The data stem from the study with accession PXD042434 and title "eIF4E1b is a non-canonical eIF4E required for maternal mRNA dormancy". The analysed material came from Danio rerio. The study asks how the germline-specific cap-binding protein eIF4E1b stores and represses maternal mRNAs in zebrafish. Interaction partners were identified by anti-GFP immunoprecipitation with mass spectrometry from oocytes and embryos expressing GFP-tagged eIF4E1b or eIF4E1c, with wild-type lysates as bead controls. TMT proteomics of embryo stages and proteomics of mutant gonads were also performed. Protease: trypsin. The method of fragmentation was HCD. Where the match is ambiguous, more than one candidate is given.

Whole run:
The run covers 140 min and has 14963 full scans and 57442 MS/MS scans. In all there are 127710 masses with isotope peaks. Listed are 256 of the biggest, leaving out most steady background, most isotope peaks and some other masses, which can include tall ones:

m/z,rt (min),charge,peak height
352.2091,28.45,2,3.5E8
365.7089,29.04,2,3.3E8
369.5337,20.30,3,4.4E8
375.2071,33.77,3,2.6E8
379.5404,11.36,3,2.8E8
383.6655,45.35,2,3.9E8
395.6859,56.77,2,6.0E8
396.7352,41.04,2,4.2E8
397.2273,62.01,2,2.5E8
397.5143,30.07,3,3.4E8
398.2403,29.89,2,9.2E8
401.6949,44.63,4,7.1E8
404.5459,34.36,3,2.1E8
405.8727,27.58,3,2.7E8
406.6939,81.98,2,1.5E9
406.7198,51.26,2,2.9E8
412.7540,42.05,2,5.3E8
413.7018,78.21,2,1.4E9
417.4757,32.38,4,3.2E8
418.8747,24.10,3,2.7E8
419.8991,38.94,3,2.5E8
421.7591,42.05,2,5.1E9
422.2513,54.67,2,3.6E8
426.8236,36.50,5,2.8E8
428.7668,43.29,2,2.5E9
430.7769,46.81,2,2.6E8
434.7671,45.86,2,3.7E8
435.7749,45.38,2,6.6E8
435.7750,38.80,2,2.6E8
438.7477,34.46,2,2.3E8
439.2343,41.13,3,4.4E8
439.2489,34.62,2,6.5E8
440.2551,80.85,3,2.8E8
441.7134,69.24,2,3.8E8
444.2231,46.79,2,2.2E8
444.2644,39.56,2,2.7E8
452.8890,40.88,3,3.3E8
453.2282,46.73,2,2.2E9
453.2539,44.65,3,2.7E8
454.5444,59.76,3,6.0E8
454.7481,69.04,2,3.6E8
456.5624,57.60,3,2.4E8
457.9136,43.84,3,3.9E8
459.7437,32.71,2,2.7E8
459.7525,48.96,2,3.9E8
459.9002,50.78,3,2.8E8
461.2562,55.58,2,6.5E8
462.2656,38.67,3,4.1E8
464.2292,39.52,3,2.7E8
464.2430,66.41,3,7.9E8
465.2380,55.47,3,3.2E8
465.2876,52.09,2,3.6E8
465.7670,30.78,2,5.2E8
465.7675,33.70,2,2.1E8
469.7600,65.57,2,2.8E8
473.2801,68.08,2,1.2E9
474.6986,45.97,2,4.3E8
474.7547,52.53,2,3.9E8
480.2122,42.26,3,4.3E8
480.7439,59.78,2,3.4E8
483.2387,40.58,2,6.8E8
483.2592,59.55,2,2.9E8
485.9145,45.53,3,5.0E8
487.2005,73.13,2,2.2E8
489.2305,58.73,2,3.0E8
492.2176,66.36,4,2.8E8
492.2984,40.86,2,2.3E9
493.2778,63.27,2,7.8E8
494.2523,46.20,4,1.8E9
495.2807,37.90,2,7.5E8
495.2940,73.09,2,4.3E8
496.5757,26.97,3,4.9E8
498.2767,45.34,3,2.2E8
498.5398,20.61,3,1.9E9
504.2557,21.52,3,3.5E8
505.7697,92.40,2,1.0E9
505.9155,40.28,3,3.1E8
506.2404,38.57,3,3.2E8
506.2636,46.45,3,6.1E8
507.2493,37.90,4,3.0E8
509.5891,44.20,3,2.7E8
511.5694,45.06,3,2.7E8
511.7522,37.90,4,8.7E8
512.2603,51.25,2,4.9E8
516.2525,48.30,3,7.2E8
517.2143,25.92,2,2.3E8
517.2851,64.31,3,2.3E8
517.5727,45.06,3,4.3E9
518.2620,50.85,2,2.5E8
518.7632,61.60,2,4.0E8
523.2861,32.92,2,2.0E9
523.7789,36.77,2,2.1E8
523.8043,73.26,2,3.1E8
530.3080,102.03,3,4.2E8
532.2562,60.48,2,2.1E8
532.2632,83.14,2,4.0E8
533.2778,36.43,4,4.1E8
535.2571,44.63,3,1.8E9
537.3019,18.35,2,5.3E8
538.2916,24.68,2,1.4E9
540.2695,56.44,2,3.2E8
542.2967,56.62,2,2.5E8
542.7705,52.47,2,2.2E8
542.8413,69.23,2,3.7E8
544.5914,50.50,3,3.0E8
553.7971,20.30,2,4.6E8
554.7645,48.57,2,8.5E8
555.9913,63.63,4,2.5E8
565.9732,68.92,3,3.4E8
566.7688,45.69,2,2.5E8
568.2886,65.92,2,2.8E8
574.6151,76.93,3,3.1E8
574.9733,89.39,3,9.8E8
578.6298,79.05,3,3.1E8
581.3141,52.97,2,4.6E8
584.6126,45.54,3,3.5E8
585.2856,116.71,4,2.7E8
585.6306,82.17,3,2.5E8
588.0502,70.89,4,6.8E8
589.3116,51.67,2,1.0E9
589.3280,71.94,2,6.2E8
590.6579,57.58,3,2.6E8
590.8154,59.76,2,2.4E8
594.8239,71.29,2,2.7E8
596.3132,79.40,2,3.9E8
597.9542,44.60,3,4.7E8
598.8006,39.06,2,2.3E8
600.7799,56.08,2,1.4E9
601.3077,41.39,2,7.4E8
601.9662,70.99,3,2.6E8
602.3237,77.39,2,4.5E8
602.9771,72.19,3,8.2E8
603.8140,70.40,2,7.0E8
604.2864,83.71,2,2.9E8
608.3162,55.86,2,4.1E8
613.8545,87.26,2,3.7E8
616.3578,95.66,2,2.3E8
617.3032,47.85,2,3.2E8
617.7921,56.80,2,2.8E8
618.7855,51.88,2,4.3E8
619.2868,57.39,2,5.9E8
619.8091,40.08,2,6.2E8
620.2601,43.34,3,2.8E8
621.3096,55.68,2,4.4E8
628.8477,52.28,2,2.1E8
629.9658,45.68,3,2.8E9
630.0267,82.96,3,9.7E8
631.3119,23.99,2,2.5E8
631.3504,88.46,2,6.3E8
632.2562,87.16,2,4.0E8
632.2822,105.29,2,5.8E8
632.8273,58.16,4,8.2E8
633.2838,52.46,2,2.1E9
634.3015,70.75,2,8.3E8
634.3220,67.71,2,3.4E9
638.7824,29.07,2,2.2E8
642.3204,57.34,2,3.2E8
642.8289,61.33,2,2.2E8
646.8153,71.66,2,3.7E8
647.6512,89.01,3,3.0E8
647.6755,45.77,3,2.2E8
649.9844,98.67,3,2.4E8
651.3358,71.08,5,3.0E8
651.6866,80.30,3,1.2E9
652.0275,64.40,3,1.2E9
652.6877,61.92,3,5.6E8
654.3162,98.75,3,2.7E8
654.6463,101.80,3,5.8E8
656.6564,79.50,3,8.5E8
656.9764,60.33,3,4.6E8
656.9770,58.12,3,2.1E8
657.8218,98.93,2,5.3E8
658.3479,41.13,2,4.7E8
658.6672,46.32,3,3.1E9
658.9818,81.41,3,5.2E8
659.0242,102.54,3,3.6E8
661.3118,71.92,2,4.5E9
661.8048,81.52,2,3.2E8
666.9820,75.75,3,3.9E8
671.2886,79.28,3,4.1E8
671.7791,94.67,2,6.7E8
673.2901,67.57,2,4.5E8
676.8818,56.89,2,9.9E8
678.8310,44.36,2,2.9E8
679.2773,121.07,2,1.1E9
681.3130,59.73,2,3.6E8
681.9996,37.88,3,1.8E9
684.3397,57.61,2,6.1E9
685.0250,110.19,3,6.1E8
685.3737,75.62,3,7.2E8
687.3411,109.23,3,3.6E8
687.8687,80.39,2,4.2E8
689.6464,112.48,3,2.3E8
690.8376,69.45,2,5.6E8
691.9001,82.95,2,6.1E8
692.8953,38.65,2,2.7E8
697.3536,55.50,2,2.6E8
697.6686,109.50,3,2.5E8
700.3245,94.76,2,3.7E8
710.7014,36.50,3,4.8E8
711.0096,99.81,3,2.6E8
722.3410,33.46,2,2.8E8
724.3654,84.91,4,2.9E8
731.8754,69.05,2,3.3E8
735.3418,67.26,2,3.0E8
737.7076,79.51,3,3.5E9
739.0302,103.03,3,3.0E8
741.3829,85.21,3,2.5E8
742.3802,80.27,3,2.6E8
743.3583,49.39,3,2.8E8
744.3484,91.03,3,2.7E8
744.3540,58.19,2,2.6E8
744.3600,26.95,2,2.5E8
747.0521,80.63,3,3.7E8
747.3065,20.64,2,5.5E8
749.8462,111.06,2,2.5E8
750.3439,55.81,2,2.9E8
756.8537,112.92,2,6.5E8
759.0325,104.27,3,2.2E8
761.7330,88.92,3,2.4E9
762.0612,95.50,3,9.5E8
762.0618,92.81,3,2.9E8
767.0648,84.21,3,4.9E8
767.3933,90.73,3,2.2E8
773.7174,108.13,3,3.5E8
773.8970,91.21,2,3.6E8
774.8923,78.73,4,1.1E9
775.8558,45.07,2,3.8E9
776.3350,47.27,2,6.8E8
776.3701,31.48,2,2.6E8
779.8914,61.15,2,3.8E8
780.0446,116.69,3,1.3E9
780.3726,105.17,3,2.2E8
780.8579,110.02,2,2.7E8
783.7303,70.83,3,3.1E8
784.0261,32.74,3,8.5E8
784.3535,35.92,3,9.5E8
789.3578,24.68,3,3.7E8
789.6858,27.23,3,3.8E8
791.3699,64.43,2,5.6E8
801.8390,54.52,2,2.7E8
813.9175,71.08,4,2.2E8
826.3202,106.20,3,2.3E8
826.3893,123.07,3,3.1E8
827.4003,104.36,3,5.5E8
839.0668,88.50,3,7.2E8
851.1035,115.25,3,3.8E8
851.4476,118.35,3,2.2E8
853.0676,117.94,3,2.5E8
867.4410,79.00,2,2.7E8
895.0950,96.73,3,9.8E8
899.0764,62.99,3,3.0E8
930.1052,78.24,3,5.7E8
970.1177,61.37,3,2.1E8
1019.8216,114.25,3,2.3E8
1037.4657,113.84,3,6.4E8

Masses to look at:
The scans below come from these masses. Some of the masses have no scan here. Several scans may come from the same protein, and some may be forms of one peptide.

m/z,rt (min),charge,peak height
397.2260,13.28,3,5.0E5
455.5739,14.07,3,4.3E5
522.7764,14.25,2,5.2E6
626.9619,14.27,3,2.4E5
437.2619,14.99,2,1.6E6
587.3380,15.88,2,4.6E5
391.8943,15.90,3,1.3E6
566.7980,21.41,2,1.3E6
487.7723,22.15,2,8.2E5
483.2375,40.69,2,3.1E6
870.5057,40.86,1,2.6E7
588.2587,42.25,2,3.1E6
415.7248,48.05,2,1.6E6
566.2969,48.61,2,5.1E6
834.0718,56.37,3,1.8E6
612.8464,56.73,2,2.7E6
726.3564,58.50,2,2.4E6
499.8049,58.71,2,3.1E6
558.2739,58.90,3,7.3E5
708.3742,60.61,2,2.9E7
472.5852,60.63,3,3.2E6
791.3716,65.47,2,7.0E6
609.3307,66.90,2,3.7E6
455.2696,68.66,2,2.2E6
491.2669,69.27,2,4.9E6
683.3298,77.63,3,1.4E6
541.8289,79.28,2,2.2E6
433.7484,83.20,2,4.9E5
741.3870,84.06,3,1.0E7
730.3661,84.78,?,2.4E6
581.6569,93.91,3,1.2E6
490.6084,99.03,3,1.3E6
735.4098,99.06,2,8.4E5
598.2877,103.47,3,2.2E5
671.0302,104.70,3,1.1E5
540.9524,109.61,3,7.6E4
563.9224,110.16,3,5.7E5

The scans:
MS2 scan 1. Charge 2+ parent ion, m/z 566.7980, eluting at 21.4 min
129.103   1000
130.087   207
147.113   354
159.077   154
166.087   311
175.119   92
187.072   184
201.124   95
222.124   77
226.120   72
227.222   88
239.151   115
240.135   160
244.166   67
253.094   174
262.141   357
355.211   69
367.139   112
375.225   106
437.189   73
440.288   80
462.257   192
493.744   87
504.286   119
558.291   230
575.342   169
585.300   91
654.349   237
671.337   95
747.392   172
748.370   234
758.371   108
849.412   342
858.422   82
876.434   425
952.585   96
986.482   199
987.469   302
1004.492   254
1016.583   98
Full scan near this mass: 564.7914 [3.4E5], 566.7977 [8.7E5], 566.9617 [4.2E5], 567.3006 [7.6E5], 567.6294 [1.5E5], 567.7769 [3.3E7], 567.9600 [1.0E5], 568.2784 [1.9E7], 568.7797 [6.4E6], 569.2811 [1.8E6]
Candidate sequences: {"KQEGDISLDK": "very high"}
From: Symplekin (sympk, A0A0R4I9D6)
Interpreted peaks: y_1-H2O 129.103, y_1-NH3 130.087, y_1 147.113, IS internal 201.124, b_2-H2O 239.151, b_2-NH3 240.135, y_2 262.141, y_3 375.225, y_4 462.257, b_9 2+ 493.744, y_5 575.342, b_6 671.337, y_7 747.392, b_7 758.371, y_8-H2O 858.422, y_8 876.434, b_9 986.482, y_9-NH3 987.469, y_9 1004.492
Further peaks fit a co-eluting peptide: DAVTYTEHAK, 2+, precursor 567.78. Ions: b_2 187.072, y_3 355.211, y_5 585.300, y_6 748.370, y_7 849.412

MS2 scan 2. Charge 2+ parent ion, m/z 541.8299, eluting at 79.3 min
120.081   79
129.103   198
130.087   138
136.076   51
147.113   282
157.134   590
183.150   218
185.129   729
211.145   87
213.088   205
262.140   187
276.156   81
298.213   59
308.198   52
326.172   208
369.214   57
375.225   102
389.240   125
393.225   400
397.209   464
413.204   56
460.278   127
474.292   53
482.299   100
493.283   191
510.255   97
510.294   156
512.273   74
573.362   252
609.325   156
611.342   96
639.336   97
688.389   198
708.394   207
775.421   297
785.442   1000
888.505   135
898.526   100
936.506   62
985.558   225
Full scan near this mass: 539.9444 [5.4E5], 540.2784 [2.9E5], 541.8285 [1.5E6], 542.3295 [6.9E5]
Candidate sequences: {"ALIPDIAIEK": "very high"}
From: Rho GTPase-activating protein 17 (arhgap17a, F1R7M1)
Interpreted peaks: y_1-H2O 129.103, y_1-NH3 130.087, y_1 147.113, a_2 157.134, IP-CO internal 183.150, b_2 185.129, IP internal 211.145, PD internal 213.088, y_2 276.156, b_3 298.213, IPD internal 326.172, y_3 389.240, y_7 2+ 393.225, PDIA internal 397.209, y_4 460.278, a_5 482.299, b_5 510.294, y_5 573.362, PDIAIE internal 639.336, y_6 688.389, y_7 785.442, y_8 898.526

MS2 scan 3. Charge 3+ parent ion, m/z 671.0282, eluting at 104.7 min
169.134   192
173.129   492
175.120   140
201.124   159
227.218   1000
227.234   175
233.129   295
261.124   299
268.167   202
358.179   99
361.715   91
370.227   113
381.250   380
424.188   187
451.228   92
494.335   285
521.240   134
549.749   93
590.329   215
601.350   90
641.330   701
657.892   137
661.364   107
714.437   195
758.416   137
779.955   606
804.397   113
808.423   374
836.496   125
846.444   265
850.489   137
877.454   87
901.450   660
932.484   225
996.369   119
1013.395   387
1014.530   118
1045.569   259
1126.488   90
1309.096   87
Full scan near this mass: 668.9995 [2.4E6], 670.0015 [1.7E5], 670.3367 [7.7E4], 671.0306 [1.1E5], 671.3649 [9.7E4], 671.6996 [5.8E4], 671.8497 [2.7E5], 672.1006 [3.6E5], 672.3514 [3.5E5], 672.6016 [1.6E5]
Candidate sequences: no peptide assigned

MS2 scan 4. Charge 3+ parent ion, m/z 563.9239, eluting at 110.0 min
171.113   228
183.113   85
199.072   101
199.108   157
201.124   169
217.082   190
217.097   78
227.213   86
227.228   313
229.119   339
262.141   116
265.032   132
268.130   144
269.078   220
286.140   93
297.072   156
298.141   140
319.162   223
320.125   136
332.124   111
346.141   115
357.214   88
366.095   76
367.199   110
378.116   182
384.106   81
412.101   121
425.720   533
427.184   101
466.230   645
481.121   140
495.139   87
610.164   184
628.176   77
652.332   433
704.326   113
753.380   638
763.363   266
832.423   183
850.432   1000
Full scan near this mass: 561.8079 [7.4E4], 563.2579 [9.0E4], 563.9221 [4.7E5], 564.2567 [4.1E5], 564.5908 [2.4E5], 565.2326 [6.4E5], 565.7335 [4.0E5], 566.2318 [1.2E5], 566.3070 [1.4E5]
Candidate sequences: {"IDC[+45.9877]FSEVPTSVFGDK": "high"}
From: Nucleolar protein 56 (nop56, Q6DRE5)
Interpreted peaks: PT-CO internal 171.113, SE-H2O internal 199.072, PT internal 199.108, a_2 201.124, SE internal 217.082, b_2 229.119, y_2 262.141, DC[+45.9877] internal 265.032, PTS-H2O internal 268.130, C[+45.9877]F-CO internal 269.078, PTS internal 286.140, C[+45.9877]F internal 297.072, y_3 319.162, FGD internal 320.125, C[+45.9877]FS-H2O internal 366.095, b_3 378.116, C[+45.9877]FS internal 384.106, DC[+45.9877]F internal 412.101, y_8 2+ 425.720, y_4 466.230, y_6 652.332, y_7 753.380, y_8-H2O 832.423, y_8 850.432

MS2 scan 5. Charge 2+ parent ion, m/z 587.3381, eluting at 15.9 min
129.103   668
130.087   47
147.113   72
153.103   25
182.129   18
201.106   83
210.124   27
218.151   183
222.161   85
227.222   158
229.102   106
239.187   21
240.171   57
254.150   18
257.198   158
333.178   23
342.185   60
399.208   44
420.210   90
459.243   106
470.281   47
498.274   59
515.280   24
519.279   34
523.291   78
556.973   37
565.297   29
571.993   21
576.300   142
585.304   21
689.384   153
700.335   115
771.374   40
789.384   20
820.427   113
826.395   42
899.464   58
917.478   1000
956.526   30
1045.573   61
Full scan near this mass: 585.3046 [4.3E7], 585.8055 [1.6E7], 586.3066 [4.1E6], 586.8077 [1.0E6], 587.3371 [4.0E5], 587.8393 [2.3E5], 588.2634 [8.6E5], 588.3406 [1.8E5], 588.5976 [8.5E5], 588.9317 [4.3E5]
Candidate sequences: {"KKPMLGVSDAK": "very high"}
From: Nucleolar protein 56 (nop56, Q6DRE5)
Interpreted peaks: y_1-H2O 129.103, y_1-NH3 130.087, y_1 147.113, PM-CO internal 201.106, y_2 218.151, PM internal 229.102, b_2-H2O 239.187, b_2-NH3 240.171, b_2 257.198, y_3 333.178, PML internal 342.185, PMLG internal 399.208, y_4 420.210, y_9 2+ 459.243, KPML internal 470.281, PMLGV internal 498.274, y_5 519.279, y_10 2+ 523.291, y_6 576.300, PMLGVS internal 585.304, y_7 689.384, y_8 820.427, y_9-H2O 899.464, y_9 917.478, b_9 956.526, y_10 1045.573

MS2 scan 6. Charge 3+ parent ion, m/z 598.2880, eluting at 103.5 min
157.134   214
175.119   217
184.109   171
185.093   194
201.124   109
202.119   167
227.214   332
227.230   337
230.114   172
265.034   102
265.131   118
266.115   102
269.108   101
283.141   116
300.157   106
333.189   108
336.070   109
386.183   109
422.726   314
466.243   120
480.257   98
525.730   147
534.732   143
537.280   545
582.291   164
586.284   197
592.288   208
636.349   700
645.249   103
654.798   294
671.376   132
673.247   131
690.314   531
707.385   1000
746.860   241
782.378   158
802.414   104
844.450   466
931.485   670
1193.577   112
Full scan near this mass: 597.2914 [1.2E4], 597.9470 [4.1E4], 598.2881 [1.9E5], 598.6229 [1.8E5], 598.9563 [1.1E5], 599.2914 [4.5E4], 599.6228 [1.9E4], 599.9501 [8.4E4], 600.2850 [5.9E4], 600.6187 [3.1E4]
Candidate sequences: {"QTALADC[+45.9877]LSHAVGFASR": "high"}
From: Exportin-T (xpot, Q5SPJ8)
Interpreted peaks: y_1 175.119, LS internal 201.124, a_2 202.119, b_2 230.114, DC[+45.9877] internal 265.034, b_3-H2O 283.141, LAD internal 300.157, y_3 333.189, ADC[+45.9877] internal 336.070, y_8 2+ 422.726, y_9 2+ 466.243, y_4 480.257, b_10-H2O 2+ 534.732, y_5 537.280, b_6-H2O 582.291, parent-H2O 3+ 592.288, y_6 636.349, y_12 2+ 654.798, y_13 2+ 690.314, y_7 707.385, y_14 2+ 746.860, y_15 2+ 782.378, y_8 844.450, y_9 931.485

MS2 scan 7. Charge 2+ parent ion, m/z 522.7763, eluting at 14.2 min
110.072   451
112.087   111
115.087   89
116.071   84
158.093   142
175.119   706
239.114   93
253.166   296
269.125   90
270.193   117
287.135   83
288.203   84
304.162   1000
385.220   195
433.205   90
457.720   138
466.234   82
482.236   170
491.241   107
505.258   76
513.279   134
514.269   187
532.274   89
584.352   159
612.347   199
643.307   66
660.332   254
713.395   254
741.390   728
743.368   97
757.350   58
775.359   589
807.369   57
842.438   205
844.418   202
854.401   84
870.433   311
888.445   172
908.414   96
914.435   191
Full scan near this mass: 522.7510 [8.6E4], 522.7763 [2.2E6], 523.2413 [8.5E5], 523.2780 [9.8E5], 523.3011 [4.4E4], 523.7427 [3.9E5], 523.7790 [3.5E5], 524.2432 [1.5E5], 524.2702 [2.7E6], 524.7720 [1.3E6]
Candidate sequences: {"LRDQVEER": "very high"}
From: Nucleolar protein 56 (nop56, Q6DRE5)
Interpreted peaks: immonium R-NH3 112.087, y_1-NH3 158.093, y_1 175.119, b_2-NH3 253.166, b_2 270.193, y_2-NH3 287.135, y_2 304.162, b_3 385.220, y_3 433.205, y_7-NH3 2+ 457.720, y_7 2+ 466.234, b_4 513.279, y_4 532.274, a_5 584.352, b_5 612.347, y_5-NH3 643.307, y_5 660.332, a_6 713.395, b_6 741.390, y_6-H2O 757.350, y_6 775.359, a_7 842.438, b_7 870.433, y_7-NH3 914.435

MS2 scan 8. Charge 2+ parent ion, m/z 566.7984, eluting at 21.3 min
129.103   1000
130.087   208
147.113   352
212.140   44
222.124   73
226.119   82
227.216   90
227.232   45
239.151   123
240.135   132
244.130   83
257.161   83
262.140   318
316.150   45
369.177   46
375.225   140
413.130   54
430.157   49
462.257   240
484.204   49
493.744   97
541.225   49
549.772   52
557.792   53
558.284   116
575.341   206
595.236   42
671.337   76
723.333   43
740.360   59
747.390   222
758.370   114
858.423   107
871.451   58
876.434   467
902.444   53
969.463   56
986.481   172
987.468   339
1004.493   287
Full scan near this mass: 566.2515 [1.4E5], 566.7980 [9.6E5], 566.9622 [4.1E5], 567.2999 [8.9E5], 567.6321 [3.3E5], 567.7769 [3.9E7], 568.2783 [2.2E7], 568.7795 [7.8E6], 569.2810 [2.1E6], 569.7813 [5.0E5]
The same precursor as scan 1 and at about the same time. Shared peaks include scan 1's y_1, y_2, y_3, y_4, y_5, y_7, y_8 and y_9.
Candidate sequences: {"KQEGDISLDK": "very high"}
From: Symplekin (sympk, A0A0R4I9D6)
Interpreted peaks: y_1-H2O 129.103, y_1-NH3 130.087, y_1 147.113, b_2-H2O 239.151, b_2-NH3 240.135, y_2-H2O 244.130, b_2 257.161, y_2 262.140, DIS internal 316.150, b_3-NH3 369.177, y_3 375.225, QEGD internal 430.157, y_4 462.257, b_9 2+ 493.744, b_5-NH3 541.225, parent-H2O 2+ 557.792, parent-NH3 2+ 558.284, y_5 575.341, b_6 671.337, b_7-H2O 740.360, y_7 747.390, b_7 758.370, y_8-H2O 858.423, b_8 871.451, y_8 876.434, b_9-NH3 969.463, b_9 986.481, y_9-NH3 987.468, y_9 1004.493

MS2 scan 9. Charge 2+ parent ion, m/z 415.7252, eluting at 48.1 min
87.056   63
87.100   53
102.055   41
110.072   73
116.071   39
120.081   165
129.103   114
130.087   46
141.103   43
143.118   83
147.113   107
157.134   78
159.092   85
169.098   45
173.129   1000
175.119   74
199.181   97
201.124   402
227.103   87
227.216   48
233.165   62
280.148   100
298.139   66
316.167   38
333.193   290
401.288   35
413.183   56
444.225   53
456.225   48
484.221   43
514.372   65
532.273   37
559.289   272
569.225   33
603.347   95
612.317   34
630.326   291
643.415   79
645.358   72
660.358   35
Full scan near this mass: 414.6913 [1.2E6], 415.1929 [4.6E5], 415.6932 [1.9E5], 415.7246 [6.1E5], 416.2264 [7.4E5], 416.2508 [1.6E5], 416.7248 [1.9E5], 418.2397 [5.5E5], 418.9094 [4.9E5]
Candidate sequences: {"SLAPEWK": "high"}
From: Protein disulfide-isomerase A6 (pdia6, Q803F3)
Interpreted peaks: immonium E 102.055, y_1-H2O 129.103, y_1-NH3 130.087, AP-CO internal 141.103, y_1 147.113, immonium W 159.092, AP internal 169.098, a_2 173.129, b_2 201.124, PE internal 227.103, y_4 2+ 280.148, APE internal 298.139, y_2-NH3 316.167, y_2 333.193, PEW internal 413.183, y_3-H2O 444.225, APEW internal 484.221, y_4 559.289, y_5-H2O 612.317, y_5 630.326

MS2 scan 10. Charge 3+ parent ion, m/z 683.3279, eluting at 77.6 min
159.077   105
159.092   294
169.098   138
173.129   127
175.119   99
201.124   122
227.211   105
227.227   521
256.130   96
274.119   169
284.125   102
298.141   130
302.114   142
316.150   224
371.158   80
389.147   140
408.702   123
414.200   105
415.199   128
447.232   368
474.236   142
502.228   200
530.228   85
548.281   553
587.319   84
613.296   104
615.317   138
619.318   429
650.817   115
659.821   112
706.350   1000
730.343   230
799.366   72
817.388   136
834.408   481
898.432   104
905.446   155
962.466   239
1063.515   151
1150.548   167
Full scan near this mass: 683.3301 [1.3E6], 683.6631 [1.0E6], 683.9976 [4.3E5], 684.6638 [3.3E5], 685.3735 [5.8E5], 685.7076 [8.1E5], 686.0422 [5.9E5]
Candidate sequences: no confident match

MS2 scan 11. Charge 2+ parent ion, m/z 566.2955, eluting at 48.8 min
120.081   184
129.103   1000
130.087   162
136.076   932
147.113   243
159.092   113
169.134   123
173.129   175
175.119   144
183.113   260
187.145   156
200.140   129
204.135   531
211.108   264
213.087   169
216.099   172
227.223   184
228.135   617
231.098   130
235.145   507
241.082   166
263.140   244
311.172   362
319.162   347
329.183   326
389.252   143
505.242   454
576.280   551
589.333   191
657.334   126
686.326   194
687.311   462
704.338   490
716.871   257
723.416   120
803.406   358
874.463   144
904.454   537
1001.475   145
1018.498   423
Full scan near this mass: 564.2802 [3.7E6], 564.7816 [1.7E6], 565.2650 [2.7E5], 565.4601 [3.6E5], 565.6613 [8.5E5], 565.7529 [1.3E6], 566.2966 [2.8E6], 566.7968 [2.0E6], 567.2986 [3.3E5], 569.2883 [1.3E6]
Candidate sequences: {"INTVQAWDGK": "very high"}
From: Protein disulfide-isomerase A6 (pdia6, Q803F3)
Interpreted peaks: y_1-H2O 129.103, y_1-NH3 130.087, y_1 147.113, immonium W 159.092, a_2 200.140, y_2 204.135, b_2-NH3 211.108, NT internal 216.099, b_2 228.135, b_3-H2O 311.172, y_3 319.162, b_3 329.183, y_4 505.242, y_5 576.280, y_6-H2O 686.326, y_6-NH3 687.311, y_6 704.338, y_7 803.406, y_8 904.454, y_9-NH3 1001.475, y_9 1018.498

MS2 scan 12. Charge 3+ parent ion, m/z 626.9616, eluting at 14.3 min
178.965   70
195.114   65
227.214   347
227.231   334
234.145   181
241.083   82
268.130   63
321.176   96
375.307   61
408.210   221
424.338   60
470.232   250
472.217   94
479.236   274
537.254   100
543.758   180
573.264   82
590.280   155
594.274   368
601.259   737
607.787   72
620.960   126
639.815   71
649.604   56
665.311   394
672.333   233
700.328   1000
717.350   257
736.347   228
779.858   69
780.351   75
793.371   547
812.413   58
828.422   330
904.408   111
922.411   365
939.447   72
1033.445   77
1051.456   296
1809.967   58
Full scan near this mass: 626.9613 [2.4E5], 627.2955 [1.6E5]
Candidate sequences: {"ARDEEVKEEGAAGESSSK": "very high"}
From: Symplekin (sympk, A0A0R4I9D6)
Interpreted peaks: y_2 234.145, y_3 321.176, y_4 408.210, b_8-H2O 2+ 470.232, b_4 472.217, b_8 2+ 479.236, y_5 537.254, b_9 2+ 543.758, a_5 573.264, y_12 2+ 590.280, y_6 594.274, b_5 601.259, b_11 2+ 607.787, parent-H2O 3+ 620.960, y_13 2+ 639.815, y_7 665.311, a_6 672.333, b_6 700.328, y_8 736.347, b_15 2+ 779.858, y_9 793.371, b_7 828.422, y_10 922.411, b_8-H2O 939.447, y_11-H2O 1033.445, y_11 1051.456

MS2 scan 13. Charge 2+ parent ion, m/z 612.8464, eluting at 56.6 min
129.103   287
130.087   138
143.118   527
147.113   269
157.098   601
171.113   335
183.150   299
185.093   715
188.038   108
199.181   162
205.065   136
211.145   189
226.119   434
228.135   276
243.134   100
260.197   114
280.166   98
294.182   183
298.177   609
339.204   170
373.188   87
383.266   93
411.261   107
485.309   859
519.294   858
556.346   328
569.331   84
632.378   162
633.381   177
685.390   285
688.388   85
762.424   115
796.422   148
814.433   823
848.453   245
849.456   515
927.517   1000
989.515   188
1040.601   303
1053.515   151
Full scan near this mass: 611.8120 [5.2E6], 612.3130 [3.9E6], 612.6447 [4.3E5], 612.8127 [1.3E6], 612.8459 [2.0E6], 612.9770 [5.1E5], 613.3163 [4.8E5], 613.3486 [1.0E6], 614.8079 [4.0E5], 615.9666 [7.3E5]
Candidate sequences: {"SPIIEEAPQIK": "very high"}
From: Symplekin (sympk, A0A0R4I9D6)
Interpreted peaks: y_1-H2O 129.103, y_1-NH3 130.087, y_1 147.113, a_2 157.098, PI-CO internal 183.150, b_2 185.093, PI internal 211.145, PQ internal 226.119, IE internal 243.134, y_2 260.197, b_3-H2O 280.166, b_3 298.177, PQI internal 339.204, a_4 383.266, b_4 411.261, y_4 485.309, y_5 556.346, y_10 2+ 569.331, y_6 685.390, y_7-H2O 796.422, y_7 814.433, y_8 927.517, y_9 1040.601
Further peaks fit a co-eluting peptide: VAGM[+15.9949]SELPGAFK, 2+, precursor 611.81. Ions: b_2 171.113, b_3 228.135, y_2 294.182, y_5 519.294, y_6 632.378, y_8 848.453

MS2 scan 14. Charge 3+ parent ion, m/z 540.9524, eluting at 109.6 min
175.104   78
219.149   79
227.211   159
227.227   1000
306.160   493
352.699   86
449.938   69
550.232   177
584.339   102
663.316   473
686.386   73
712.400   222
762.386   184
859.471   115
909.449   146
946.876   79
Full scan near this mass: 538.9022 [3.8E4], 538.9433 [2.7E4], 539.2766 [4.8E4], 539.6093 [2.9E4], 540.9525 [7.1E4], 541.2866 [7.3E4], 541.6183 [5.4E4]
Candidate sequences: {"KNDLLQFVLEDMR": "very high"}
From: Symplekin (sympk, A0A0R4I9D6)
Interpreted peaks: y_2 306.160, y_4 550.232, b_5 584.339, y_5 663.316, b_6 712.400, y_6 762.386, b_7 859.471, y_7 909.449

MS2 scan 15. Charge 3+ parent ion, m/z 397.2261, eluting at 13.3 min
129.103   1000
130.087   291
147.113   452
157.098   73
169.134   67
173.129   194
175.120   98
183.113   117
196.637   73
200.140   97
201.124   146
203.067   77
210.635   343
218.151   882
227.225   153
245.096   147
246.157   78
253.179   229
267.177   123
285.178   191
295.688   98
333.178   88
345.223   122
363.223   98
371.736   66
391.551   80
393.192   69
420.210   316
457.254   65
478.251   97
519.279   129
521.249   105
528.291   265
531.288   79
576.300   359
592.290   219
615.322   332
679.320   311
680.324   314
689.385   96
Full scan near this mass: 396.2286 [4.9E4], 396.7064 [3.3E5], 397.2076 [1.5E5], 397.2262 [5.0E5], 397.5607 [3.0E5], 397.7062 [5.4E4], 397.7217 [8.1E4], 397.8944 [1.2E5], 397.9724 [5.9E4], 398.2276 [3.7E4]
Relative to scan 5, the neutral mass is about 15.99 Da heavier. The peaks in common include scan 5's y_1, y_2, y_3, y_4, y_5, y_6 and y_7. Shifted by that mass, divided by the ion's charge: scan 5's y_10 2+ to 531.288.
Candidate sequences: {"KKPM[+15.9949]LGVSDAK": "very high"}
From: Nucleolar protein 56 (nop56, Q6DRE5)
Interpreted peaks: b_2 2+ 129.103, y_1-NH3 130.087, y_1 147.113, GV internal 157.098, y_2-H2O 200.140, y_2-NH3 201.124, SD internal 203.067, y_2 218.151, PM[+15.9949] internal 245.096, y_3 333.178, parent-NH3 3+ 391.551, y_4 420.210, b_9-NH3 2+ 478.251, y_5 519.279, y_10 2+ 531.288, y_6 576.300, y_7 689.385

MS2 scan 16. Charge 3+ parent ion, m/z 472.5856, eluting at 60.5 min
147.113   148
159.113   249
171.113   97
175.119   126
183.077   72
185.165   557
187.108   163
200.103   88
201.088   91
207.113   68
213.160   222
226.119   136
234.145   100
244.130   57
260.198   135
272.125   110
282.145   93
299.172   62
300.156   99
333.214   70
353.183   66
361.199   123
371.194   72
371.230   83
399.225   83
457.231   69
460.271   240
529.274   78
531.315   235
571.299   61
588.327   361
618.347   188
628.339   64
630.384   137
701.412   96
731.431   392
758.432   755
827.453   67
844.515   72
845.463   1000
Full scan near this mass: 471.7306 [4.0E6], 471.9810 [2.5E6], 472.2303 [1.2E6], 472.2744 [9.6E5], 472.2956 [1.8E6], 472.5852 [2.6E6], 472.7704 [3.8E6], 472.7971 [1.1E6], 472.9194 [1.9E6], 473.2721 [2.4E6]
Candidate sequences: {"EAVAQASEVAAEIK": "very high"}
From: Nucleolar protein 56 (nop56, Q6DRE5)
Interpreted peaks: y_1 147.113, b_2-H2O 183.077, b_2 201.088, y_2 260.198, AAE internal 272.125, b_3-H2O 282.145, VAQ internal 299.172, b_3 300.156, b_4-H2O 353.183, b_4 371.194, y_3-H2O 371.230, y_5 531.315, y_6 630.384
Further peaks fit a co-eluting peptide: VSGLQVWR, 2+, precursor 472.77. Ions: y_1 175.119, b_2 187.108, b_3 244.130, y_2 361.199, y_3 460.271, y_4 588.327, y_5 701.412, y_6 758.432, y_7 845.463

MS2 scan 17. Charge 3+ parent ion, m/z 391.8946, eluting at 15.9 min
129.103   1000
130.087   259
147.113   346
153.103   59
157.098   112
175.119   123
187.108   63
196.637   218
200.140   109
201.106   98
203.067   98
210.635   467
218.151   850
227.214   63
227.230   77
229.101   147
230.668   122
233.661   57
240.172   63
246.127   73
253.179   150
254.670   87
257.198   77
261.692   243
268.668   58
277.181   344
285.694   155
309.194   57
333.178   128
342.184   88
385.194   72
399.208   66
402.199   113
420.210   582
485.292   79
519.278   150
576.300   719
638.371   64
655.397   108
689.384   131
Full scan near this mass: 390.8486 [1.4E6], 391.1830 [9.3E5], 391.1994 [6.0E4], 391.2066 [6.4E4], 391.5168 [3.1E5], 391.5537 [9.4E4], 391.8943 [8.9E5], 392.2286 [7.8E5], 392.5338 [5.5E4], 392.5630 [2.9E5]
Same neutral mass as scan 5, in a different charge state and at about the same time. Recurring here: scan 5's b_2, y_1, y_2, y_3, y_4, y_5, y_6 and y_7.
Candidate sequences: {"KKPMLGVSDAK": "very high"}
From: Nucleolar protein 56 (nop56, Q6DRE5)
Interpreted peaks: b_2 2+ 129.103, y_1-NH3 130.087, y_1 147.113, GV internal 157.098, VS internal 187.108, y_2-H2O 200.140, PM-CO internal 201.106, SD internal 203.067, y_2 218.151, PM internal 229.101, b_2-NH3 240.172, b_2 257.198, y_3 333.178, PML internal 342.184, PMLG internal 399.208, y_4-H2O 402.199, y_4 420.210, b_4 485.292, y_5 519.278, y_6 576.300, b_6-NH3 638.371, b_6 655.397, y_7 689.384

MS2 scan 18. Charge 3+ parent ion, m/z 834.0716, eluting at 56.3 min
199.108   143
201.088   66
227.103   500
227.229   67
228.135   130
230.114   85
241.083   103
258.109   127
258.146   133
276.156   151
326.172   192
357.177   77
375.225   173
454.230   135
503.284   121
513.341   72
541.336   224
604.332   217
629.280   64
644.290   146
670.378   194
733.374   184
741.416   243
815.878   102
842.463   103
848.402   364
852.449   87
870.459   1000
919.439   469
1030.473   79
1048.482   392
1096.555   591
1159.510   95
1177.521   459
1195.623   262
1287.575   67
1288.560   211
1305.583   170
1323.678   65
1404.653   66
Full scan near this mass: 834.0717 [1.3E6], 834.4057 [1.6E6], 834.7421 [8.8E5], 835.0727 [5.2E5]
Candidate sequences: {"KIEAVEAEPEVQEEADETQVEK": "very high"}
From: Nucleolar protein 56 (nop56, Q6DRE5)
Interpreted peaks: EP-CO internal 199.108, EA internal 201.088, EP internal 227.103, VQ internal 228.135, TQ internal 230.114, QE internal 258.109, y_2-H2O 258.146, y_2 276.156, PEV internal 326.172, EVQ internal 357.177, y_3 375.225, PEVQ internal 454.230, y_4 503.284, a_5 513.341, b_5 541.336, y_5 604.332, y_11-H2O 2+ 644.290, b_6 670.378, y_6 733.374, b_7 741.416, y_14 2+ 815.878, a_8 842.463, y_7 848.402, b_8-H2O 852.449, b_8 870.459, y_8 919.439, y_9-H2O 1030.473, y_9 1048.482, b_10 1096.555, y_10-H2O 1159.510, y_10 1177.521, b_11 1195.623, y_11-H2O 1287.575, y_11-NH3 1288.560, y_11 1305.583, b_12 1323.678, y_12 1404.653

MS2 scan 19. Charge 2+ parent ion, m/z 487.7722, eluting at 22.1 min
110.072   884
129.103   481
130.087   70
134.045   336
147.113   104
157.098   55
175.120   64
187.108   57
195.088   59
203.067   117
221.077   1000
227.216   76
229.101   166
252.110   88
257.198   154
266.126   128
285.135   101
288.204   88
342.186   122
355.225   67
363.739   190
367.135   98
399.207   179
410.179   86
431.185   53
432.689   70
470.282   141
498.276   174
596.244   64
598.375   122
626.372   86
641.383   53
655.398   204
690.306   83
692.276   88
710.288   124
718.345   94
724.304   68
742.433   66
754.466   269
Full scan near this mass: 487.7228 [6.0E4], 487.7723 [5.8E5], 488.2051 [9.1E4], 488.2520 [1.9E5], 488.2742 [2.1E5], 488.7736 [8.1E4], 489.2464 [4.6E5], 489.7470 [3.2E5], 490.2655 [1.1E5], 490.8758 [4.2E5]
Against scan 5, this peptide measures about 199.13 Da lighter. Recurring here: that scan's b_2. Shifted by that mass: that scan's y_3 to 134.045 (y_1 here), y_4 to 221.077 (y_2 here), y_9 to 718.345 (y_7 here).
Candidate sequences: {"KKPMLGVSD": "very high"}
From: Nucleolar protein 56 (nop56, Q6DRE5)
Interpreted peaks: y_1 134.045, y_2-H2O 203.067, y_2 221.077, b_2 257.198, PML internal 342.186, PMLG internal 399.207, KPML internal 470.282, PMLGV internal 498.276, b_5 598.375, b_6 655.398, y_7 718.345, b_7 754.466

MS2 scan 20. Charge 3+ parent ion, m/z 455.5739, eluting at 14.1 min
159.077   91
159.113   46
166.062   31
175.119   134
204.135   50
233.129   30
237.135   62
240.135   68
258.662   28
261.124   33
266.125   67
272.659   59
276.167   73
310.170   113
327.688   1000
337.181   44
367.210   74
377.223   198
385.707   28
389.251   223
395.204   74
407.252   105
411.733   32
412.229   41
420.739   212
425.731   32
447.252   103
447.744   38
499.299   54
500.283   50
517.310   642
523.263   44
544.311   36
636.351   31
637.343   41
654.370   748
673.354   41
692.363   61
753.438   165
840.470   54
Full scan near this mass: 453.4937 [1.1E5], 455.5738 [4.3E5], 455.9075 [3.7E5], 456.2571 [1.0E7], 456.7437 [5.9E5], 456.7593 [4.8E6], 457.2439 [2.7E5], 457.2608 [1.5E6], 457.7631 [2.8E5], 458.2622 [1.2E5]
Candidate sequences: {"RLHHEPYVEGK": "high"}
From: Symplekin (sympk, A0A0R4I9D6)
Interpreted peaks: y_2 204.135, b_4 2+ 272.659, b_5 2+ 337.181, b_6 2+ 385.707, b_3 407.252, b_4 544.311, b_5 673.354, y_6 692.363
Further peaks fit a co-eluting peptide: ASVHQLTR, 2+, precursor 456.26. Ions: b_2 159.077, y_1 175.119, y_2 276.167, y_3 389.251, b_4 395.204, y_4 517.310, b_5 523.263, b_6 636.351, y_5 654.370, y_6 753.438, y_7 840.470

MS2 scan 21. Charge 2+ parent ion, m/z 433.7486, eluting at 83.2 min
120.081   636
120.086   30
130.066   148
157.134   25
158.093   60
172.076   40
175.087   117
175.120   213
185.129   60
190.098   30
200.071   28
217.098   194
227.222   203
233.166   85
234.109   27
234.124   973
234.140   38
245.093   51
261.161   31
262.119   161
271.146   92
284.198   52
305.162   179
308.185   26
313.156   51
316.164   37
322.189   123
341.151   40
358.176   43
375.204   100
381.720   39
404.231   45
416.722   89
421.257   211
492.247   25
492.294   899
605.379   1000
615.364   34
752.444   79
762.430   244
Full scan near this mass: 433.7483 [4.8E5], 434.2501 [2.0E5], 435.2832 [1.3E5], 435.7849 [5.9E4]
Candidate sequences: {"NFLAVFR": "very high"}
From: tRNA (guanine-N(7)-)-methyltransferase (mettl1, Q5XJ57)
Interpreted peaks: immonium F 120.081, LA-CO internal 157.134, y_1-NH3 158.093, y_1 175.120, LA internal 185.129, FL-CO internal 233.166, a_2 234.124, b_2-NH3 245.093, FL internal 261.161, b_2 262.119, LAV internal 284.198, y_2-NH3 305.162, y_2 322.189, b_3-NH3 358.176, b_3 375.204, y_3-NH3 404.231, y_3 421.257, y_4 492.294, y_5 605.379, y_6 752.444

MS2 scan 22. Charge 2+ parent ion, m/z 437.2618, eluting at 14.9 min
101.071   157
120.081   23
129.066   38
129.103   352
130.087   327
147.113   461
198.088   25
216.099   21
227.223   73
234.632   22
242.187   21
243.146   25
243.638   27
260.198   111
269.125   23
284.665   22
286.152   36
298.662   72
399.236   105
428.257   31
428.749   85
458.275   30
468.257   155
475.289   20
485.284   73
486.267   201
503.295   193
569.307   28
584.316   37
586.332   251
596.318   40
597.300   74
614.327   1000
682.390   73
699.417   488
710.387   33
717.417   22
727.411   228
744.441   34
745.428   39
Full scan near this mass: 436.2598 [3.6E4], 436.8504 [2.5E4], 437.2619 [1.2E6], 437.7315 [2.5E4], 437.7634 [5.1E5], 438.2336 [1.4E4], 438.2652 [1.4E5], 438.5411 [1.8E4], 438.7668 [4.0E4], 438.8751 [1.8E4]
Candidate sequences: {"RELSQIK": "high"}
From: Heterogeneous nuclear ribonucleoproteins C1/C2 isoform X1 (hnrnpc, A0AB32TXW0)
Interpreted peaks: immonium Q 101.071, y_1-H2O 129.103, y_1-NH3 130.087, y_1 147.113, SQ-H2O internal 198.088, SQ internal 216.099, b_4-H2O 2+ 234.632, y_2-H2O 242.187, b_4 2+ 243.638, y_2 260.198, b_2-NH3 269.125, b_2 286.152, b_5-H2O 2+ 298.662, b_3 399.236, parent-H2O 2+ 428.257, parent-NH3 2+ 428.749, a_4 458.275, b_4-H2O 468.257, y_4 475.289, b_4 486.267, a_5 586.332, b_5-H2O 596.318, b_5-NH3 597.300, b_5 614.327, a_6 699.417, b_6-NH3 710.387, y_6 717.417, b_6 727.411

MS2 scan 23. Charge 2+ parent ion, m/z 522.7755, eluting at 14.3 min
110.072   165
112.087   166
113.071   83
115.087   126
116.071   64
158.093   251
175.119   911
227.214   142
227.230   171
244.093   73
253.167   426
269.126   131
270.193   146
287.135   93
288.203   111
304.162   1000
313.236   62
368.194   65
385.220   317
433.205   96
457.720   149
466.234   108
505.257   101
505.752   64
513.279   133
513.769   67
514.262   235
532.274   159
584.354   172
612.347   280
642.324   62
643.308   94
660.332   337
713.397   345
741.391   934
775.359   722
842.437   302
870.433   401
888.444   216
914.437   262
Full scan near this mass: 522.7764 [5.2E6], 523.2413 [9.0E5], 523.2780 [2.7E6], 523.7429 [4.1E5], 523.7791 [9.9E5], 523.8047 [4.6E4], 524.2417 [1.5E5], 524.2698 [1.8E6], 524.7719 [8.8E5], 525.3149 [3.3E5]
Same precursor as scan 7 and at about the same time. The peaks in common include that scan's b_7, y_1, y_2, y_3, y_4, y_5, y_6 and y_7 2+.
Candidate sequences: {"LRDQVEER": "very high"}
From: Nucleolar protein 56 (nop56, Q6DRE5)
Interpreted peaks: immonium R-NH3 112.087, y_1-NH3 158.093, y_1 175.119, DQ internal 244.093, b_2-NH3 253.167, b_2 270.193, y_2-NH3 287.135, y_2 304.162, b_3-NH3 368.194, b_3 385.220, y_3 433.205, y_7-NH3 2+ 457.720, y_7 2+ 466.234, b_4 513.279, parent-H2O 2+ 513.769, parent-NH3 2+ 514.262, y_4 532.274, a_5 584.354, b_5 612.347, y_5-H2O 642.324, y_5-NH3 643.308, y_5 660.332, a_6 713.397, b_6 741.391, y_6 775.359, a_7 842.437, b_7 870.433, y_7-NH3 914.437

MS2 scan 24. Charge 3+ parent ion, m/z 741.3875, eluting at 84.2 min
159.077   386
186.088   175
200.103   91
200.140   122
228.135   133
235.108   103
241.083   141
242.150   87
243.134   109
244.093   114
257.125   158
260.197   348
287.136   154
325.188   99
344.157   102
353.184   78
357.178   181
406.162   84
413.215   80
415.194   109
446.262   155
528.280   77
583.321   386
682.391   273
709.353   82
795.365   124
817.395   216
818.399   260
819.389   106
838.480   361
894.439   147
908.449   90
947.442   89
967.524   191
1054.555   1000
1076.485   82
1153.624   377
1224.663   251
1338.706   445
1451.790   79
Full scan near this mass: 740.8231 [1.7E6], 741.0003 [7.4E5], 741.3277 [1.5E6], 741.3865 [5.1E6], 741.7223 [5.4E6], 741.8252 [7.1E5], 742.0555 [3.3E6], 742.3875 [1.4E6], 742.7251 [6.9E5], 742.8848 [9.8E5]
Candidate sequences: {"SAQGALENINAVSEGVVHADLK": "very high"}
From: Nucleolar protein 56 (nop56, Q6DRE5)
Interpreted peaks: b_2 159.077, QG internal 186.088, AQ internal 200.103, NI-CO internal 200.140, NI internal 228.135, GAL internal 242.150, LE internal 243.134, EN internal 244.093, AQG internal 257.125, y_2 260.197, b_3 287.136, b_4 344.157, LEN internal 357.178, NINA internal 413.215, b_5 415.194, y_4 446.262, b_6 528.280, y_5 583.321, y_6 682.391, y_8 838.480, y_9 967.524, y_10 1054.555, y_11 1153.624, y_12 1224.663, y_13 1338.706, y_14 1451.790

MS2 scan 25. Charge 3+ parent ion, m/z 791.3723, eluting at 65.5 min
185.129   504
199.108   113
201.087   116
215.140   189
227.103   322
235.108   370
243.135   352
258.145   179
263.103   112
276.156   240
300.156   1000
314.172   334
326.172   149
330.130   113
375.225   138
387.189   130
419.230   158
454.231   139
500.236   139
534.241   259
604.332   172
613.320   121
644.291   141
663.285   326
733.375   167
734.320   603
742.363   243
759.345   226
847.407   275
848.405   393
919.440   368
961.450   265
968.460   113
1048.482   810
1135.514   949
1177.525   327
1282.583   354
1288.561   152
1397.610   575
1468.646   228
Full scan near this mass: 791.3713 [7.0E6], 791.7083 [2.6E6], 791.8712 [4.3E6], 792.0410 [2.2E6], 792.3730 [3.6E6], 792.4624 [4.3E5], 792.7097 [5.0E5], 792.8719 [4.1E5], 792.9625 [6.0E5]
Relative to scan 18, this peptide measures about 128.10 Da lighter. Recurring here: scan 18's y_2, y_3, y_5, y_6, y_7, y_8, y_9 and y_10. Moved by the same mass: that scan's b_7 to 613.320 (b_6 here), b_8 to 742.363 (b_7 here), b_10 to 968.460 (b_9 here).
Candidate sequences: {"IEAVEAEPEVQEEADETQVEK": "very high"}
From: Nucleolar protein 56 (nop56, Q6DRE5)
Interpreted peaks: a_2 215.140, b_2 243.135, y_2-H2O 258.145, y_2 276.156, b_3 314.172, PEV internal 326.172, EAE internal 330.130, y_3 375.225, PEVQ internal 454.231, y_5 604.332, b_6 613.320, y_11-H2O 2+ 644.291, y_6 733.375, b_7 742.363, y_7 848.405, y_8 919.440, b_9 968.460, y_9 1048.482, y_10 1177.525, y_11-NH3 1288.561
Further peaks fit a co-eluting peptide: LADFSSNLAEEEEK, 2+, precursor 791.37. Ions: b_2 185.129, b_3 300.156, y_4 534.241, y_5 663.285, y_6 734.320, y_7 847.407, y_8 961.450, y_10 1135.514, y_11 1282.583, y_12 1397.610, y_13 1468.646

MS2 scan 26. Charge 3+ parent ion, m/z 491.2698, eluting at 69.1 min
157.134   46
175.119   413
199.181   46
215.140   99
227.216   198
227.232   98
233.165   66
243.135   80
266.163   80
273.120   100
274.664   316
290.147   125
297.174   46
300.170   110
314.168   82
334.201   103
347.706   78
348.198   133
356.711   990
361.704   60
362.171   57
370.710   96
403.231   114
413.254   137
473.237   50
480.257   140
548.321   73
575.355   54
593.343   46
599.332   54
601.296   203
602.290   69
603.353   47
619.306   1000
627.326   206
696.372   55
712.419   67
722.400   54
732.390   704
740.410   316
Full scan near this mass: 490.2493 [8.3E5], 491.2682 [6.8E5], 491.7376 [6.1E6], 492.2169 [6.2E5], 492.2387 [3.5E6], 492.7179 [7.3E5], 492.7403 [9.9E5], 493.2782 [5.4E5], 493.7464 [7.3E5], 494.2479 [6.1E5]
Candidate sequences: {"HKVDFLLESLDR": "very high"}
From: Heterogeneous nuclear ribonucleoproteins C1/C2 isoform X1 (hnrnpc, A0AB32TXW0)
Interpreted peaks: y_1 175.119, LE-CO internal 215.140, LE internal 243.135, b_2 266.163, y_2-NH3 273.120, y_2 290.147, b_5 2+ 314.168, b_6-H2O 2+ 361.704, VDF internal 362.171, b_6 2+ 370.710, y_3 403.231, y_4-NH3 473.237, b_4 480.257, a_5 599.332, y_5-H2O 601.296, y_5 619.306, b_5 627.326, a_6 712.419, b_6-H2O 722.400, y_6 732.390, b_6 740.410

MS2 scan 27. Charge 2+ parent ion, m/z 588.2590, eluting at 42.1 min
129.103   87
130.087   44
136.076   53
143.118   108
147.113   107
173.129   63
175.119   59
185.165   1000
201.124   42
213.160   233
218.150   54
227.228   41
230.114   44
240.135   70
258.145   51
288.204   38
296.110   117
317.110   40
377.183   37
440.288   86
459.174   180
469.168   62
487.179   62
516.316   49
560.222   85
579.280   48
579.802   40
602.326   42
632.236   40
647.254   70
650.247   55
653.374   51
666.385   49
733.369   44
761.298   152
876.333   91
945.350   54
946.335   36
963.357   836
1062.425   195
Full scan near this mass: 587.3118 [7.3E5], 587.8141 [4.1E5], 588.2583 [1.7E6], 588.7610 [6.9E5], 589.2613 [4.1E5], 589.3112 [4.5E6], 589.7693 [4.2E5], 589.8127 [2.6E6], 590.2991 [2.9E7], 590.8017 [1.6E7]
Candidate sequences: {"IVSDNSTYC[+45.9877]K": "high"}
From: Nucleolar protein 56 (nop56, Q6DRE5)
Interpreted peaks: y_1-H2O 129.103, y_1-NH3 130.087, immonium Y 136.076, y_1 147.113, a_2 185.165, b_2 213.160, y_2 296.110, SDN internal 317.110, y_3 459.174, y_4 560.222, y_5 647.254, y_6 761.298, y_7 876.333, y_8-H2O 945.350, y_8-NH3 946.335, y_8 963.357, y_9 1062.425

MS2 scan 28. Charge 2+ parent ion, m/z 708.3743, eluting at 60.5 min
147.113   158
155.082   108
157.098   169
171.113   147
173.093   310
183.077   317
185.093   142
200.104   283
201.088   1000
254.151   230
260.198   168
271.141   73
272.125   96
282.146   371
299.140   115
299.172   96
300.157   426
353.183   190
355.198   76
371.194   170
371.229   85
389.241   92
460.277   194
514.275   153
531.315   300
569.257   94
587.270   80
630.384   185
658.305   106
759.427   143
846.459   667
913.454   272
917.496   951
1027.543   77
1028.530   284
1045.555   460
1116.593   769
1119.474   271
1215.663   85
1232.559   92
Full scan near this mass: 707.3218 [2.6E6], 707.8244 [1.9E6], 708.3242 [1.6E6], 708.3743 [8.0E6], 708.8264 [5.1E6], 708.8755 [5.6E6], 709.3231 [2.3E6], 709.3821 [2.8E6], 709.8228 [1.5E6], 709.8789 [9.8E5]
The same neutral mass as scan 16, at another charge and at about the same time. Shared peaks include that scan's b_2, b_3, b_4, y_1, y_2, y_5 and y_6.
Candidate sequences: {"EAVAQASEVAAEIK": "very high"}
From: Nucleolar protein 56 (nop56, Q6DRE5)
Interpreted peaks: y_1 147.113, AV internal 171.113, a_2 173.093, b_2-H2O 183.077, AQ internal 200.104, b_2 201.088, y_2 260.198, AQA internal 271.141, AAE internal 272.125, b_3-H2O 282.146, VAQ internal 299.172, b_3 300.157, b_4-H2O 353.183, b_4 371.194, y_3-H2O 371.229, y_3 389.241, y_4 460.277, y_10-H2O 2+ 514.275, y_5 531.315, y_6 630.384, y_7 759.427, y_8 846.459, y_9 917.496, y_10-H2O 1027.543, y_10-NH3 1028.530, y_10 1045.555, y_11 1116.593, y_12 1215.663

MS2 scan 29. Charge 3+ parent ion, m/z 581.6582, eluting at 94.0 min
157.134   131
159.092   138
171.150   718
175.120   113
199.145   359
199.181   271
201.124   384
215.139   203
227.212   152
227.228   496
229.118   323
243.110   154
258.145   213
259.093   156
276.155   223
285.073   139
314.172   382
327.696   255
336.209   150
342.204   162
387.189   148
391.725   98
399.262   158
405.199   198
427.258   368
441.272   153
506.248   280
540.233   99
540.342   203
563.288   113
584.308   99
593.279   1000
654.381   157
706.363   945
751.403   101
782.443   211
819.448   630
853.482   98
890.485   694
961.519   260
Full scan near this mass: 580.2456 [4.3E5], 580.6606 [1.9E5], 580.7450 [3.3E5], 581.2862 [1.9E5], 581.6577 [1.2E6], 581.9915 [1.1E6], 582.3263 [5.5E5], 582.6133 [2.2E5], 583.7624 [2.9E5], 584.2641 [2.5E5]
Candidate sequences: {"VVDLLNQAALISTEEK": "very high"}
From: Symplekin (sympk, A0A0R4I9D6)
Interpreted peaks: a_2 171.150, b_2 199.145, IS internal 201.124, DL internal 229.118, NQ internal 243.110, y_2-H2O 258.145, EE internal 259.093, y_2 276.155, b_3 314.172, DLL internal 342.204, y_3-H2O 387.189, a_4 399.262, y_3 405.199, b_4 427.258, VDLL internal 441.272, y_4 506.248, b_5 540.342, y_5 593.279, b_6 654.381, y_6 706.363, b_7 782.443, y_7 819.448, b_8 853.482, y_8 890.485, y_9 961.519

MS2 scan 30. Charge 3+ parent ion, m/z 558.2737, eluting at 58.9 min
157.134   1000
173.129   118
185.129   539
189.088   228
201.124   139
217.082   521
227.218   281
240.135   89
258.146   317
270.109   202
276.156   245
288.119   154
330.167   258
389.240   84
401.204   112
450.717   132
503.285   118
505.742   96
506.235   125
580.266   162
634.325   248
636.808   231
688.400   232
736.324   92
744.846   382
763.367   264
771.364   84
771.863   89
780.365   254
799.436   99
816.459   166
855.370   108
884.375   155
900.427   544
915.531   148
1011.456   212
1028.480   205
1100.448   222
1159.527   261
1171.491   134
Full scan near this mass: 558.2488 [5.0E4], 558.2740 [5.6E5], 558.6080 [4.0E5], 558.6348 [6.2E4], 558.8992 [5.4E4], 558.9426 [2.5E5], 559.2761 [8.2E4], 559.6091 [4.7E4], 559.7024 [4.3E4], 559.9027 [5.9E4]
Candidate sequences: {"LASELMQHEMNIEK": "very high"}
From: Rho GTPase-activating protein 17 (arhgap17a, F1R7M1)
Interpreted peaks: a_2 157.134, b_2 185.129, SE-CO internal 189.088, SE internal 217.082, y_2-H2O 258.146, ASE-H2O internal 270.109, y_2 276.156, ASE internal 288.119, SEL internal 330.167, y_3 389.240, b_4 401.204, y_7 2+ 450.717, y_4 503.285, y_8-H2O 2+ 505.742, y_8-NH3 2+ 506.235, y_9 2+ 580.266, y_5 634.325, y_10 2+ 636.808, y_12 2+ 744.846, y_6 763.367, y_13-H2O 2+ 771.364, y_13-H2O 2+ isotope 771.863, y_13 2+ 780.365, y_7 900.427, y_8-NH3 1011.456, y_8 1028.480, y_9 1159.527

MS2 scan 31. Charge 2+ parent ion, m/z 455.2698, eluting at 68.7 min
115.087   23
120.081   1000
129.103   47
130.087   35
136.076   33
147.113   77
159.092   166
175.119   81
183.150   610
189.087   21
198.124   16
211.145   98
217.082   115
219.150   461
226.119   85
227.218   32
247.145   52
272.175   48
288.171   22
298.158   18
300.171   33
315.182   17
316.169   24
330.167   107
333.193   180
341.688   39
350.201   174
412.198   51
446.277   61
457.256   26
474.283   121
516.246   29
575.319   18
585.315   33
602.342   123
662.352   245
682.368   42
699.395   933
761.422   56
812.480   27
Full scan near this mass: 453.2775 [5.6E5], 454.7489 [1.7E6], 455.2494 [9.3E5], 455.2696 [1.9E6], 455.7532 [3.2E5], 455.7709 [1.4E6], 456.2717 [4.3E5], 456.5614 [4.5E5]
Candidate sequences: not identified

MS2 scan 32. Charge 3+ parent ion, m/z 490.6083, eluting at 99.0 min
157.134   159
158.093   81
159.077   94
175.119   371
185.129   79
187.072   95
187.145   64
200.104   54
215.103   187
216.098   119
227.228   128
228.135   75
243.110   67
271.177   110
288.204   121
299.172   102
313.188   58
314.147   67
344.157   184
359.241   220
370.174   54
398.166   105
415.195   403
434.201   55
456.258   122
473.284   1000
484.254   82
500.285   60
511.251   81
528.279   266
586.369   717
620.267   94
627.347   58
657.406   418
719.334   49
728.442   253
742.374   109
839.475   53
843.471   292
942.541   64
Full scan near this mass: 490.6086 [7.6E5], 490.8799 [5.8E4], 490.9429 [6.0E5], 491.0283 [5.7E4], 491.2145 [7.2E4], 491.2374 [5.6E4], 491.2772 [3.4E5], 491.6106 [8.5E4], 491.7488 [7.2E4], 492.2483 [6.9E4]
Candidate sequences: {"TNQAIVDAALNALR": "very high"}
From: Protein disulfide-isomerase A6 (pdia6, Q803F3)
Interpreted peaks: AI-CO internal 157.134, y_1-NH3 158.093, DA-CO internal 159.077, y_1 175.119, AI internal 185.129, DA internal 187.072, QA internal 200.104, VD internal 215.103, b_2 216.098, LN internal 228.135, NQ internal 243.110, y_2-NH3 271.177, y_2 288.204, ALN internal 299.172, QAI internal 313.188, NQA internal 314.147, b_3 344.157, y_3 359.241, b_4-NH3 398.166, b_4 415.195, y_4-NH3 456.258, y_4 473.284, a_5 500.285, b_5-NH3 511.251, b_5 528.279, y_5 586.369, b_6 627.347, y_6 657.406, y_7 728.442, b_7 742.374, y_8 843.471, y_9 942.541

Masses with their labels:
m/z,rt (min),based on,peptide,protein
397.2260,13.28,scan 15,KKPM[+15.9949]LGVSDAK,nop56
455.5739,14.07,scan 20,RLHHEPYVEGK,sympk
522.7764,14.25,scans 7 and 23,LRDQVEER,nop56
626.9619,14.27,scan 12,ARDEEVKEEGAAGESSSK,sympk
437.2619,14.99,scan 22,RELSQIK,hnrnpc
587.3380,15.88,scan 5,KKPMLGVSDAK,nop56
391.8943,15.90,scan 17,KKPMLGVSDAK,nop56
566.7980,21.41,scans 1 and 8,KQEGDISLDK,sympk
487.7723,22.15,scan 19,KKPMLGVSD,nop56
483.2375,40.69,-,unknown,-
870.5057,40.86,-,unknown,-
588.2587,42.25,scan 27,IVSDNSTYC[+45.9877]K,nop56
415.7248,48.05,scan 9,SLAPEWK,pdia6
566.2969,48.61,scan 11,INTVQAWDGK,pdia6
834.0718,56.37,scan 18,KIEAVEAEPEVQEEADETQVEK,nop56
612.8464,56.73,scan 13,SPIIEEAPQIK,sympk
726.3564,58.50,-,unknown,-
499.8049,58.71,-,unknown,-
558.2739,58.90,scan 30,LASELMQHEMNIEK,arhgap17a
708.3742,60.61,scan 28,EAVAQASEVAAEIK,nop56
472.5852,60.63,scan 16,EAVAQASEVAAEIK,nop56
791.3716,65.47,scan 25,IEAVEAEPEVQEEADETQVEK,nop56
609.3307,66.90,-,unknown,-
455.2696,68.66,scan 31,unknown,-
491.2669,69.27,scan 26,HKVDFLLESLDR,hnrnpc
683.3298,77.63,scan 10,unknown,-
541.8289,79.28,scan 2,ALIPDIAIEK,arhgap17a
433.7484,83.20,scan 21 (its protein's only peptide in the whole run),NFLAVFR,mettl1 (rests on one peptide)
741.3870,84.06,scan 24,SAQGALENINAVSEGVVHADLK,nop56
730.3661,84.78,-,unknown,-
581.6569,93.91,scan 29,VVDLLNQAALISTEEK,sympk
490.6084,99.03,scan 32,TNQAIVDAALNALR,pdia6
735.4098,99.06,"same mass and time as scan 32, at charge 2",TNQAIVDAALNALR,pdia6
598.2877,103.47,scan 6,QTALADC[+45.9877]LSHAVGFASR,xpot
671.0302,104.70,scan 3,unknown,-
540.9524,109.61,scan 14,KNDLLQFVLEDMR,sympk
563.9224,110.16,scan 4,IDC[+45.9877]FSEVPTSVFGDK,nop56

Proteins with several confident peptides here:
- Scans 1, 8, 12, 13, 14, 20 and 29: 6 peptides of Symplekin (sympk, A0A0R4I9D6). These scans cover residues 31-46, 201-210, 343-353, 463-480, 508-518 and 599-611 of its 1248 residues.
- Scans 2 and 30: 2 peptides of Rho GTPase-activating protein 17 (arhgap17a, F1R7M1). These scans cover residues 105-118 and 821-830 of its 847 residues.
- Scans 4, 5, 7, 15, 16, 17, 18, 19, 23, 24, 25, 27 and 28: 9 peptides of Nucleolar protein 56 (nop56, Q6DRE5). These scans cover residues 56-77, 90-100, 204-213, 383-405, 424-437 and 514-535 of its 548 residues.
- Scans 9, 11 and 32: 3 peptides of Protein disulfide-isomerase A6 (pdia6, Q803F3). These scans cover residues 60-66, 119-132 and 406-415 of its 440 residues.
- Scans 22 and 26: 2 peptides of Heterogeneous nuclear ribonucleoproteins C1/C2 isoform X1 (hnrnpc, A0AB32TXW0). These scans cover residues 289-307 of its 484 residues.